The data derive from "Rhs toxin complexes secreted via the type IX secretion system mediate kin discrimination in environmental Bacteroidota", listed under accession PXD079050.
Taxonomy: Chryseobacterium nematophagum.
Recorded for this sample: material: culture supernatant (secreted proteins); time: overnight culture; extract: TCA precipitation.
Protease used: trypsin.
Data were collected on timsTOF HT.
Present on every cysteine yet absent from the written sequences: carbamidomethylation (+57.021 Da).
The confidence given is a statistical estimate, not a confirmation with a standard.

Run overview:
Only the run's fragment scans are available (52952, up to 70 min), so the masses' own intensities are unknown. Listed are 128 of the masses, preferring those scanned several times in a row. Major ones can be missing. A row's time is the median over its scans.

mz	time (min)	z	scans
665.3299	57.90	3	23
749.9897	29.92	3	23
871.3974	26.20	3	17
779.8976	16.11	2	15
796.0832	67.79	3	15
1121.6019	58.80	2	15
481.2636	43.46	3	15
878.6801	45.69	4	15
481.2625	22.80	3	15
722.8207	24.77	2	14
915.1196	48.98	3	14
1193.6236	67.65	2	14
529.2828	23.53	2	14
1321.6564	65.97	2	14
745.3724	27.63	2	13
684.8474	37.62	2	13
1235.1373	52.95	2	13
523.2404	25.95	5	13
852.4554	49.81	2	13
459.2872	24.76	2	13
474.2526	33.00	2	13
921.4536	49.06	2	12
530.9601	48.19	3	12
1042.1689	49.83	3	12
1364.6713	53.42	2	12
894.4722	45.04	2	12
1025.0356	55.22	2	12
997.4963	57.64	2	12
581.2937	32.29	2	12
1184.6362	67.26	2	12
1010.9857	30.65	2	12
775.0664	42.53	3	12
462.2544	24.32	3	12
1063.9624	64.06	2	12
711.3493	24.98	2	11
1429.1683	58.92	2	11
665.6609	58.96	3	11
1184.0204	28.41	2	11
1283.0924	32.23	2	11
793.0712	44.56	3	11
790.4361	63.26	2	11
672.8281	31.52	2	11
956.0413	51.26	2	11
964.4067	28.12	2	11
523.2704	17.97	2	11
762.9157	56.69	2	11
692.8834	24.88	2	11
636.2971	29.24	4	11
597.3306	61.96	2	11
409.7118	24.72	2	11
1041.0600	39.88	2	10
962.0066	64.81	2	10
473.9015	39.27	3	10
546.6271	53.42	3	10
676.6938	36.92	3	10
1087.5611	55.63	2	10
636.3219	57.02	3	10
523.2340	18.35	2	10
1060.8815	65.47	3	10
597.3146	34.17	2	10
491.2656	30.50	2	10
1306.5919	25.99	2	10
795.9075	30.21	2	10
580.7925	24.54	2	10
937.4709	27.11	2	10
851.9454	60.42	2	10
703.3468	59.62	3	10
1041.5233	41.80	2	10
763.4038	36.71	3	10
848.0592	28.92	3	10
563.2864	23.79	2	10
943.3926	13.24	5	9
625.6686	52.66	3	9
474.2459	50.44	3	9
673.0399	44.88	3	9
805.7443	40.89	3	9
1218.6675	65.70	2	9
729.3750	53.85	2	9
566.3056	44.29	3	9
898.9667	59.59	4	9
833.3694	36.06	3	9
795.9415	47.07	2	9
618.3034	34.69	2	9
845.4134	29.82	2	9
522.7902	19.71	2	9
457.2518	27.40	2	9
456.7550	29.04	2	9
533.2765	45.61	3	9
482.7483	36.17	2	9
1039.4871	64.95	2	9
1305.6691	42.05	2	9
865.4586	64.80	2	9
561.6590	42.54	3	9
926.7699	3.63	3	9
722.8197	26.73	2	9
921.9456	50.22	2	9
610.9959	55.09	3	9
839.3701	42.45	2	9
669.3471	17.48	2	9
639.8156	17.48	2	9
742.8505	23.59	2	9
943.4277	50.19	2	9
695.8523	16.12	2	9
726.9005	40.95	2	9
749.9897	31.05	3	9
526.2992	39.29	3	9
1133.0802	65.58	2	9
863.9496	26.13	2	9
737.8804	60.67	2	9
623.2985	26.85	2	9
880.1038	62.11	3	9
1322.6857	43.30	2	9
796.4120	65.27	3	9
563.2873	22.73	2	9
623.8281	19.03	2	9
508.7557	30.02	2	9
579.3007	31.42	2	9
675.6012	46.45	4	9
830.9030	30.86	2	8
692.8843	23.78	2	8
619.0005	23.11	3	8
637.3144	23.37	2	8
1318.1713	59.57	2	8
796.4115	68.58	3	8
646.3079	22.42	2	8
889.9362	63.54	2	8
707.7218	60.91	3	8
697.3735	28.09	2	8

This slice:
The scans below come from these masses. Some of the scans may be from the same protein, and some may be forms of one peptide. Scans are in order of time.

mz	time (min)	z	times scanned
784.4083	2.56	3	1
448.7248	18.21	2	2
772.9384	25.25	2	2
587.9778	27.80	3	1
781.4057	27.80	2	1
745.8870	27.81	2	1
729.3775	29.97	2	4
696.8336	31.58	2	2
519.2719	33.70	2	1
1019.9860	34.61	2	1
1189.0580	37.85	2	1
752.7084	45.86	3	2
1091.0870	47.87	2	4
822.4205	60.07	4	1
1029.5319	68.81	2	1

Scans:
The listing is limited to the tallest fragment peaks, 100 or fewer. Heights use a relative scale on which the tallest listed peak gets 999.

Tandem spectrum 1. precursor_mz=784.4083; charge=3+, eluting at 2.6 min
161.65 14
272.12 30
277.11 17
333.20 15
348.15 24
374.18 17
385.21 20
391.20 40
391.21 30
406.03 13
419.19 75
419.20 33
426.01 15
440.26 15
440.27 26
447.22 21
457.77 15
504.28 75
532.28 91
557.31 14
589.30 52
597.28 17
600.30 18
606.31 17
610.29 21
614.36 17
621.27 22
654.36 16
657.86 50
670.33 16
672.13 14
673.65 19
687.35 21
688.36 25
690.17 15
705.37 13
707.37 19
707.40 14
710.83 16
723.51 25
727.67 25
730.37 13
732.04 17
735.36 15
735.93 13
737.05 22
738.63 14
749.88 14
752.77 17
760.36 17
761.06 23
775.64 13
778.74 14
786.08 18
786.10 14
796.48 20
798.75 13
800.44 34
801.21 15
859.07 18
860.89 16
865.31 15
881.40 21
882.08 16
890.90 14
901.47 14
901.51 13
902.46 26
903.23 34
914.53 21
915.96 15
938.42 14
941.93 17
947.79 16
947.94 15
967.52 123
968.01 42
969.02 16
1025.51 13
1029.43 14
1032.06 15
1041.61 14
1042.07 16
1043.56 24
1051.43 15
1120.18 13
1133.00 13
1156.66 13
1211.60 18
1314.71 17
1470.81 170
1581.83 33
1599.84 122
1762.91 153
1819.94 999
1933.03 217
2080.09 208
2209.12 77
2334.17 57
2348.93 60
Sequence: AAEFIGYEGVGTIEFLVDKHR, secure, 99%
From: Biotin carboxylase (accC, A0A3M7L812)
Labelled peaks: y3+ 440.27, y5+ 654.36, y7+ 914.53, y8+ 1043.56, y9+ 1156.66, y11+ 1314.71, y11++ 657.86, y12++ 707.40, y13+ 1470.81, y14+ 1599.84, y15+ 1762.91, y16+ 1819.94, y17+ 1933.03, y18+ 2080.09, y19+ 2209.12, y19+++ 737.05, b3+ 272.12, b4+ 419.19, b5+ 532.28, b6+ 589.30, b8+ 881.40, b9+ 938.42, y14-H2O+ 1581.83, y16-H2O++ 901.47, a4+ 391.20, a5+ 504.28, prec-NH3+++ 778.74, int(AEF) 348.15, int(EFIG) 447.22

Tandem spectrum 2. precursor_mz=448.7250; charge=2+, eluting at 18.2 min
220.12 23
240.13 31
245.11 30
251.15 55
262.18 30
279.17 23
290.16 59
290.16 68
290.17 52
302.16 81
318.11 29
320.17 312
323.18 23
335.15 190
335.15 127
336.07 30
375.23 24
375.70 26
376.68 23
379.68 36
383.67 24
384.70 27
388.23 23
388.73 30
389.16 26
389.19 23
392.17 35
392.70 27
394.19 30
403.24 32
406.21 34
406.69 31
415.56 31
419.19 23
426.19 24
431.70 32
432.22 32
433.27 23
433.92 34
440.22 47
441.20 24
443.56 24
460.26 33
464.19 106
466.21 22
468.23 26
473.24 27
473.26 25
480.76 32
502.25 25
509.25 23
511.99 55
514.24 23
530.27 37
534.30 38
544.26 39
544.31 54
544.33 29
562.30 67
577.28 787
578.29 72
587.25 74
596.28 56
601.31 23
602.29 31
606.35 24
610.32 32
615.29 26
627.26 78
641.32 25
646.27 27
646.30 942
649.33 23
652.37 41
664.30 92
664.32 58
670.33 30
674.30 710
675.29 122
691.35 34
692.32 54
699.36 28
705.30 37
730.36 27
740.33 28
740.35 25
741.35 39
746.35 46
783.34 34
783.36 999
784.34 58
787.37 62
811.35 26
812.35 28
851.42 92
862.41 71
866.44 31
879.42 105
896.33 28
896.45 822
Sequence: LHS(-18.01)IECR, probable, 90%
From: Biotin carboxylase (accC, A0A3M7L812)
Labelled peaks: y2+ 335.15, y3+ 464.19, y4+ 577.28, y5+ 646.30, y6+ 783.36, b2+ 251.15, b3+ 320.17, b5+ 562.30, y6-NH3++ 383.67, b3-H2O+ 302.16, a5+ 534.30, prec-NH3++ 440.22, prec+ 896.45

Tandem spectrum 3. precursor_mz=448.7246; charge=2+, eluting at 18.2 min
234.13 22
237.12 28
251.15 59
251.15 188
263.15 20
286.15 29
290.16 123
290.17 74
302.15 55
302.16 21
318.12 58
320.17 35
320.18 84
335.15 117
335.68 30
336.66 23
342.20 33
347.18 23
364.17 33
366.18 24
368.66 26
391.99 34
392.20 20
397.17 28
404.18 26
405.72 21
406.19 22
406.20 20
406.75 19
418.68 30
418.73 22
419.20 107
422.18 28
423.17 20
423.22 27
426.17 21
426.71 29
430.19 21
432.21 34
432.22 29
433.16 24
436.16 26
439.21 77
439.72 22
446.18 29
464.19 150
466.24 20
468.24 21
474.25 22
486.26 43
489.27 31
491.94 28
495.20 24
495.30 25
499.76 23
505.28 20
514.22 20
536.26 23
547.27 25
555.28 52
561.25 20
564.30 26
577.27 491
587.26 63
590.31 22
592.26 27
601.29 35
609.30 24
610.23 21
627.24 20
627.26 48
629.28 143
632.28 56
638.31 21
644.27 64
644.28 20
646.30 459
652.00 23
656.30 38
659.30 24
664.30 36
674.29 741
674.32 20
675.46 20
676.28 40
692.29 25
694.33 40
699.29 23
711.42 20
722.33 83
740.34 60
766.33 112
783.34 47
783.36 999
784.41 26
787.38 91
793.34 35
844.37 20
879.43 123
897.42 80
The same precursor as scan 2 and at about the same time. Recurring here: that scan's b2+, b3+, y2+, y3+, y4+, y5+ and y6+.
Sequence: LHS(-18.01)IECR, probable, 90%
From: Biotin carboxylase (accC, A0A3M7L812)
Labelled peaks: y2+ 335.15, y3+ 464.19, y4+ 577.27, y5+ 646.30, y6+ 783.36, b2+ 251.15, b3+ 320.17, b6+ 722.33, y2-NH3+ 318.12, y3-H2O+ 446.18, y5-NH3+ 629.28, y6-NH3+ 766.33, b3-H2O+ 302.16, a6+ 694.33, prec-H2O++ 439.72

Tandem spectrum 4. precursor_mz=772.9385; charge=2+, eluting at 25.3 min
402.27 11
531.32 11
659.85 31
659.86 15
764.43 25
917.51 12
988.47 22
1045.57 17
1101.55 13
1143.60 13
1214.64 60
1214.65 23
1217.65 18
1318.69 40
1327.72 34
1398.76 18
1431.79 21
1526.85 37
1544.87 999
Sequence: LITTAQTREEAIAK, secure, 99%
From: Biotin carboxylase (accC, A0A3M7L812)
Labelled peaks: y4+ 402.27, y5+ 531.32, y8+ 917.51, y9+ 1045.57, y11+ 1217.65, y12+ 1318.69, y12++ 659.85, y13+ 1431.79, b10+ 1143.60, b11+ 1214.64, b12+ 1327.72, b13+ 1398.76, prec-NH3++ 764.43, prec+ 1544.87

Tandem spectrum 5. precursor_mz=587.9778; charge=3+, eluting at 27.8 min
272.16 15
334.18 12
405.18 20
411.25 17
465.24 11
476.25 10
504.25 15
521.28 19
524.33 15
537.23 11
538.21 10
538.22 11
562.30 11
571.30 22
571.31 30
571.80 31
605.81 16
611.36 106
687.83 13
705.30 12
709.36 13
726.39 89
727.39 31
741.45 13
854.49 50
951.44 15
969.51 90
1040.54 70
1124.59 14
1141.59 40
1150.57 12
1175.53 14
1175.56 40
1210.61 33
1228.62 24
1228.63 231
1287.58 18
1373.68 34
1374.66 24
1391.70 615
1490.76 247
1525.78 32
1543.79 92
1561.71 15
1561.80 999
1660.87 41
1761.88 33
Sequence: TVAVYSTADKDSLHVR, secure, 99%
From: Biotin carboxylase (accC, A0A3M7L812)
Labelled peaks: y3+ 411.25, y4+ 524.33, y5+ 611.36, y6+ 726.39, y7+ 854.49, y8+ 969.51, y9+ 1040.54, y10+ 1141.59, y10++ 571.30, y11+ 1228.63, y12+ 1391.70, y13+ 1490.76, y14+ 1561.80, y15+ 1660.87, b3+ 272.16, y6-NH3+ 709.36, y8-H2O++ 476.25, y10-H2O++ 562.30, y11-H2O+ 1210.61, y12-H2O+ 1373.68, y12-NH3+ 1374.66, y12-NH3++ 687.83, y14-H2O+ 1543.79, int(AVY) 334.18

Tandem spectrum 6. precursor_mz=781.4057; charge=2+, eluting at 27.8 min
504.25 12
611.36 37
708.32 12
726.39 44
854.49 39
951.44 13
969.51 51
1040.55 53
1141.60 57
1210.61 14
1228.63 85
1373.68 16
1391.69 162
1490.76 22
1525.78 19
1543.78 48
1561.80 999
Compared with scan 5, the neutral mass is about 200.11 Da lighter. Shared peaks include scan 5's y6+, y7+, y8+, y9+, y10+, y11+, y12+ and y13+.
Sequence: AVYSTADKDSLHVR, secure, 99%
From: Biotin carboxylase (accC, A0A3M7L812)
Labelled peaks: y5+ 611.36, y6+ 726.39, y7+ 854.49, y8+ 969.51, y9+ 1040.55, y10+ 1141.60, y11+ 1228.63, y12+ 1391.69, y13+ 1490.76, b7+ 708.32, b9+ 951.44, y11-H2O+ 1210.61, y12-H2O+ 1373.68, b5-H2O+ 504.25, prec+ 1561.80

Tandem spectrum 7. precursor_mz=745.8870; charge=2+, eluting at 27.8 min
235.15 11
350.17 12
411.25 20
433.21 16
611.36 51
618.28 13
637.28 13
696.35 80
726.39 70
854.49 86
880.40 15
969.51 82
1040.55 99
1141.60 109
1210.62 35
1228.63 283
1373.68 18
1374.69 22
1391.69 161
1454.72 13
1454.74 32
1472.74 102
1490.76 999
Relative to scan 6, this peptide measures about 71.04 Da lighter. Shared peaks include that scan's y5+, y6+, y7+, y8+, y9+, y10+, y11+ and y12+. Moved by the same mass: that scan's b7+ to 637.28 (b6+ here), b9+ to 880.40 (b8+ here).
Sequence: VYSTADKDSLHVR, secure, 99%
From: Biotin carboxylase (accC, A0A3M7L812)
Labelled peaks: y3+ 411.25, y5+ 611.36, y6+ 726.39, y7+ 854.49, y8+ 969.51, y9+ 1040.55, y10+ 1141.60, y11+ 1228.63, y12+ 1391.69, y12++ 696.35, b3+ 350.17, b6+ 637.28, b8+ 880.40, y11-H2O+ 1210.62, y12-H2O+ 1373.68, b4-H2O+ 433.21, a2+ 235.15, prec+ 1490.76, y12-H2O+ M+1 1374.69

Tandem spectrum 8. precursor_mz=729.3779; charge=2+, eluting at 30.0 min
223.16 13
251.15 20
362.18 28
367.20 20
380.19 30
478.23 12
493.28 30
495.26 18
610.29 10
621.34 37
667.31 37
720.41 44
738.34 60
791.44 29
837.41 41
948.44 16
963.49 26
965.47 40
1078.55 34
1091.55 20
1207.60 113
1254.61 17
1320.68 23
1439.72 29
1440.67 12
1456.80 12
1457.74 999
Sequence: HIEIQVAGDQYGK, secure, 99%
From: Biotin carboxylase (accC, A0A3M7L812)
Labelled peaks: y3+ 367.20, y4+ 495.26, y5+ 610.29, y6+ 667.31, y7+ 738.34, y8+ 837.41, y9+ 965.47, y10+ 1078.55, y11+ 1207.60, y12+ 1320.68, b2+ 251.15, b3+ 380.19, b4+ 493.28, b5+ 621.34, b6+ 720.41, b7+ 791.44, b9+ 963.49, b10+ 1091.55, b11+ 1254.61, y4-NH3+ 478.23, y9-NH3+ 948.44, b3-H2O+ 362.18, a2+ 223.16, prec+ 1457.74

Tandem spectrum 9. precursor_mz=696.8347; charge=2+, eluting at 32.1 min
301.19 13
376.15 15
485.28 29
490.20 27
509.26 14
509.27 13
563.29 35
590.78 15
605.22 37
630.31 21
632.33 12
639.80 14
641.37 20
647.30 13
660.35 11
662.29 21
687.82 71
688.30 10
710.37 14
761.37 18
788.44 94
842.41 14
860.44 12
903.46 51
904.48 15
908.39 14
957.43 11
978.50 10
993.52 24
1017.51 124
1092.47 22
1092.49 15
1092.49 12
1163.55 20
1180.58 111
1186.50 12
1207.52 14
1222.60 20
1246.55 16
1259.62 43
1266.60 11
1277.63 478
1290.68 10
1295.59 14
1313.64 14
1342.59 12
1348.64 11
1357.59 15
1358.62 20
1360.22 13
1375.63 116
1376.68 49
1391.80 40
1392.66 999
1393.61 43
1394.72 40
Sequence: DPYNDFRPSPGK, secure, 99%
From: Biotin carboxylase (accC, A0A3M7L812)
Labelled peaks: y3+ 301.19, y5+ 485.28, y6+ 641.37, y7+ 788.44, y8+ 903.46, y9+ 1017.51, y9++ 509.26, y10+ 1180.58, y10++ 590.78, y11+ 1277.63, b3+ 376.15, b4+ 490.20, b5+ 605.22, b7+ 908.39, b9+ 1092.47, b11+ 1246.55, y10-NH3+ 1163.55, y11-H2O+ 1259.62, y11-H2O++ 630.31, prec-H2O++ 687.82, prec+ 1392.66

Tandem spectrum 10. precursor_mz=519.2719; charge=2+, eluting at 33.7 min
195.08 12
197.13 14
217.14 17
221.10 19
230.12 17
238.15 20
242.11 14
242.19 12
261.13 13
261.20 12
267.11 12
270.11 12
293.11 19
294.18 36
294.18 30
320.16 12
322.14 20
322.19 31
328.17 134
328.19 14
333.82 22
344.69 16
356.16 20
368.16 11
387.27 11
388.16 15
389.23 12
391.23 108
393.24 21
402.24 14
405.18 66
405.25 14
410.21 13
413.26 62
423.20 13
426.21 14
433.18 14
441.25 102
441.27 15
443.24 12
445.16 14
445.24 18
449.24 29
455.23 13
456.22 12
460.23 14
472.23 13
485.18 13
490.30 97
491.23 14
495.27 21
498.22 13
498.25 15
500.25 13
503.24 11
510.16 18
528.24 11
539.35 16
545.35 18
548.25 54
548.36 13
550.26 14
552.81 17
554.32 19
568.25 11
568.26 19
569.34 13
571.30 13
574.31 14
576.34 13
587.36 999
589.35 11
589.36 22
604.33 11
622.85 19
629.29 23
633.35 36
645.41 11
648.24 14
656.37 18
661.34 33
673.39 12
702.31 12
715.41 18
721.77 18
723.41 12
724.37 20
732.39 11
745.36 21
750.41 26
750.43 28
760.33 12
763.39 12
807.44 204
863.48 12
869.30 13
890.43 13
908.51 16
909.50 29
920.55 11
Sequence: ETGYPVMIK, secure, 99%
From: Biotin carboxylase (accC, A0A3M7L812)
Labelled peaks: y3+ 391.23, y4+ 490.30, y5+ 587.36, y5++ 294.18, y6+ 750.43, y7+ 807.44, y2-H2O+ 242.19, b3-H2O+ 270.11, b4-H2O+ 433.18, b6-H2O+ 629.29, b7-H2O+ 760.33, int(YP) 261.13, int(TGY) 322.14, int(PVM) 328.17, int(PVMI) 441.25, int(YPVM) 491.23

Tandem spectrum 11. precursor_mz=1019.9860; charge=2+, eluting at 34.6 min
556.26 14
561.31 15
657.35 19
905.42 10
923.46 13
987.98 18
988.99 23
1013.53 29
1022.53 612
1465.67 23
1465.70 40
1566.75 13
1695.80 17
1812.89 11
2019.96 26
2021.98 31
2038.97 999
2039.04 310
Sequence: LTEETPSPFM(+15.99)TDELREK, uncertain, 60%
From: Biotin carboxylase (accC, A0A3M7L812), if the peptide is right
Labelled peaks: y12+ 1465.70, y13+ 1566.75, y14+ 1695.80, y5-NH3+ 657.35, b5-H2O+ 556.26, prec-CH4SO++ 987.98, prec+ 2038.97

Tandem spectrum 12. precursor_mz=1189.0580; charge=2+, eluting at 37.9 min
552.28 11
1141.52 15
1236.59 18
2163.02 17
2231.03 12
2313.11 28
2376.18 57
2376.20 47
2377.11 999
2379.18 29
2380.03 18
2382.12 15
Sequence: VDTHVYSGYTIPSNYDSM(+15.99)IAK, uncertain, 60%
From: Biotin carboxylase (accC, A0A3M7L812), if the peptide is right
Labelled peaks: y10+ 1141.52, y19+ 2163.02, b5+ 552.28, b11+ 1236.59, b20+ 2231.03, prec+ 2377.11

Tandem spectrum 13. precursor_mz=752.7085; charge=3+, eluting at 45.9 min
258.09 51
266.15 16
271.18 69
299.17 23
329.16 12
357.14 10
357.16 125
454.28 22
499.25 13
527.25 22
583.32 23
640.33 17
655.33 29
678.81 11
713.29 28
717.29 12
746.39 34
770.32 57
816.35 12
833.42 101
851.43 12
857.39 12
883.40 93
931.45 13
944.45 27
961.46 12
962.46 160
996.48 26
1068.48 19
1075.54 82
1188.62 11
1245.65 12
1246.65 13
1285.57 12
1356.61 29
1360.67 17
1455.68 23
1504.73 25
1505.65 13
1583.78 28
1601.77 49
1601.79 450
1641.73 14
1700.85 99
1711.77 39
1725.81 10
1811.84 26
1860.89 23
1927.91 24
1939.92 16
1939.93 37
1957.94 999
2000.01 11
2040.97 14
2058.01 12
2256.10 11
Sequence: AAGVPCVPGSDGLIESYEHAVK, secure, 99%
From: Biotin carboxylase (accC, A0A3M7L812)
Labelled peaks: y4+ 454.28, y5+ 583.32, y6+ 746.39, y7+ 833.42, y8+ 962.46, y9+ 1075.54, y10+ 1188.62, y11+ 1245.65, y12+ 1360.67, y14+ 1504.73, y15+ 1601.79, y16+ 1700.85, y17+ 1860.89, y18+ 1957.94, b4+ 299.17, b7+ 655.33, b12+ 1068.48, y8-H2O+ 944.45, y15-H2O+ 1583.78, a4+ 271.18, prec+ 2256.10, int(PC) 258.09, int(PGSD) 357.14, int(VPC) 357.16, int(PGSDGL) 527.25, y11+ M+1 1246.65

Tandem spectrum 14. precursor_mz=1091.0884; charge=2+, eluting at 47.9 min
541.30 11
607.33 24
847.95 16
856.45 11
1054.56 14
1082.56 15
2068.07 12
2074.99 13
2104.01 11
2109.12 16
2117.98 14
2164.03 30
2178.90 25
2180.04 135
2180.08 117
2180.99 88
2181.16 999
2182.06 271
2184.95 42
Sequence: IQVEHPITEQVIDYDLIR, uncertain, 60%
From: Biotin carboxylase (accC, A0A3M7L812), if the peptide is right
Labelled peaks: y14++ 856.45, y17+ 2068.07, b5+ 607.33, y14-NH3++ 847.95, prec-NH3++ 1082.56, prec+ 2181.16

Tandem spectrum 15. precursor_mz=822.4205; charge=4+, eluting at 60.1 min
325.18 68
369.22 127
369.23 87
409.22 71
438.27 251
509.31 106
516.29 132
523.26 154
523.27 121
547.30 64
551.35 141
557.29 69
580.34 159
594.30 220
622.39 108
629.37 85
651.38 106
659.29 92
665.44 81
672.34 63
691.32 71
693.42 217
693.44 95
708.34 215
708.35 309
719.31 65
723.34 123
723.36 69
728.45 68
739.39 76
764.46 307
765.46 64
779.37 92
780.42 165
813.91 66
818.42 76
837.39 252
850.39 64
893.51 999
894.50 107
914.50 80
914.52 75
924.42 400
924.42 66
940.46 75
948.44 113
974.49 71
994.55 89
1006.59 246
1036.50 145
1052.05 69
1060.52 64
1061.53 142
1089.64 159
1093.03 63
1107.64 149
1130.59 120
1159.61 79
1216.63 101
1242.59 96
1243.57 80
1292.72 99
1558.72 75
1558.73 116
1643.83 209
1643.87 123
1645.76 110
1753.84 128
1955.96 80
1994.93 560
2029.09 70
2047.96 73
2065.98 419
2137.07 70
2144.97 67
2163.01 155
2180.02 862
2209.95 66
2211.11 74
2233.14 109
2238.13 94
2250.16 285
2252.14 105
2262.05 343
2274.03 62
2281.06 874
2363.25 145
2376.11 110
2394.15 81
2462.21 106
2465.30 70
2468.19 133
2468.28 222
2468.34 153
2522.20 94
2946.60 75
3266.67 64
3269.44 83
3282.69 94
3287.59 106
Sequence: IPNIIAAAEITNADAIHPGYGFLSENANFSR, secure, 99%
From: Biotin carboxylase (accC, A0A3M7L812)
Labelled peaks: y3+ 409.22, y4+ 523.26, y5+ 594.30, y6+ 708.34, y7+ 837.39, y8+ 924.42, y14+ 1558.73, y17++ 940.46, y18+ 1994.93, y19+ 2065.98, y20+ 2180.02, y21+ 2281.06, y22+ 2394.15, b3+ 325.18, b4+ 438.27, b5+ 551.35, b6+ 622.39, b7+ 693.42, b8+ 764.46, b9+ 893.51, b10+ 1006.59, b11+ 1107.64, b13+ 1292.72, b21++ 1052.05, b22+ 2250.16, b23+ 2363.25, y6-NH3+ 691.32, y19-H2O+ 2047.96, y20-NH3+ 2163.01, y22-H2O+ 2376.11, b11-H2O+ 1089.64, b22-NH3+ 2233.14, b24-H2O++ 1216.63, a7+ 665.44, prec++ 1643.83, int(PNIIA) 509.31, int(PNIIAA) 580.34

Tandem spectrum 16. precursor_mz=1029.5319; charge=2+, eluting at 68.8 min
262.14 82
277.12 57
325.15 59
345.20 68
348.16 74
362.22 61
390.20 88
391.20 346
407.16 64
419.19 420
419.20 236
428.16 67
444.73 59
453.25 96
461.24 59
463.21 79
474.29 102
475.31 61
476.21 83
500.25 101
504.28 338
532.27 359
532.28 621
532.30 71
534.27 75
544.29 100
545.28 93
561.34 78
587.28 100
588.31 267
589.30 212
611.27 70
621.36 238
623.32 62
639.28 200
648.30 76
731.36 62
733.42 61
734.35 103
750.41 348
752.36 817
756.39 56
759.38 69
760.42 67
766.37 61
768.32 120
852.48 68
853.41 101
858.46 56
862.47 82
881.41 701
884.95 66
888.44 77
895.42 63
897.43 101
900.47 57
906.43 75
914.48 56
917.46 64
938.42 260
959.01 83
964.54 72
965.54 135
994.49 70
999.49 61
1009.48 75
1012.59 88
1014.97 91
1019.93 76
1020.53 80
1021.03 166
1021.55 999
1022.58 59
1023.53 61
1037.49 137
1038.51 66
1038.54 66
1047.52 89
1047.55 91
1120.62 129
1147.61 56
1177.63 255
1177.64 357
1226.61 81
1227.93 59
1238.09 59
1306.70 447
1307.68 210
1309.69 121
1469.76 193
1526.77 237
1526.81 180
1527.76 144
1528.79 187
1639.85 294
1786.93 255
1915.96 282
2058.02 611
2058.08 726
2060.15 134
Relative to scan 1, this peptide measures about 293.15 Da lighter. The peaks in common include scan 1's b4+, b5+, b6+, b8+ and b9+. Shifted by that mass: scan 1's y8+ to 750.41 (y6+ here), y11+ to 1021.55 (y9+ here), y13+ to 1177.64 (y11+ here), y14+ to 1306.70 (y12+ here), y15+ to 1469.76 (y13+ here).
Sequence: AAEFIGYEGVGTIEFLVDK, secure, 99%
From: Biotin carboxylase (accC, A0A3M7L812)
Labelled peaks: y2+ 262.14, y4+ 474.29, y5+ 621.36, y6+ 750.41, y8+ 964.54, y9+ 1021.55, y10+ 1120.62, y11+ 1177.64, y12+ 1306.70, y13+ 1469.76, y14+ 1526.77, y15+ 1639.85, y16+ 1786.93, y17+ 1915.96, b4+ 419.19, b5+ 532.28, b6+ 589.30, b7+ 752.36, b8+ 881.41, b9+ 938.42, b10+ 1037.49, y16-H2O++ 884.95, b7-H2O+ 734.35, a4+ 391.20, a5+ 504.28, a8+ 853.41, prec-H2O++ 1020.53, prec-NH3++ 1021.03, int(EF) 277.12, int(AEF) 348.16, int(GYEG) 407.16, int(AEFI) 461.24

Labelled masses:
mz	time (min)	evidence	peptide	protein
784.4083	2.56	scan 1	AAEFIGYEGVGTIEFLVDKHR	accC
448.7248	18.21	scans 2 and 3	LHS(-18.01)IECR	accC
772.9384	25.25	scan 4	LITTAQTREEAIAK	accC
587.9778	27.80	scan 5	TVAVYSTADKDSLHVR	accC
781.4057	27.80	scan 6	AVYSTADKDSLHVR	accC
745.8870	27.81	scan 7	VYSTADKDSLHVR	accC
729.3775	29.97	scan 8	HIEIQVAGDQYGK	accC
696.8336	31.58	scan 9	DPYNDFRPSPGK	accC
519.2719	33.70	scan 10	ETGYPVMIK	accC
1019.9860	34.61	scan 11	LTEETPSPFM(+15.99)TDELREK (uncertain)	accC, if the peptide is right
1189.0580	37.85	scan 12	VDTHVYSGYTIPSNYDSM(+15.99)IAK (uncertain)	accC, if the peptide is right
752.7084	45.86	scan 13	AAGVPCVPGSDGLIESYEHAVK	accC
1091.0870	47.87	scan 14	IQVEHPITEQVIDYDLIR (uncertain)	accC, if the peptide is right
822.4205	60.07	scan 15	IPNIIAAAEITNADAIHPGYGFLSENANFSR	accC
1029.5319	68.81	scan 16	AAEFIGYEGVGTIEFLVDK	accC

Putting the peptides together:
- Scans 1, 2, 3, 4, 5, 6, 7, 8, 9, 10, 13, 15 and 16: 12 peptides of Biotin carboxylase (accC, A0A3M7L812). These scans cover residues 28-43, 63-93, 125-146, 150-158, 208-220, 262-282, 330-336, 341-352 and 387-400 of its 451 residues. Scans 11, 12 and 14 may belong here too.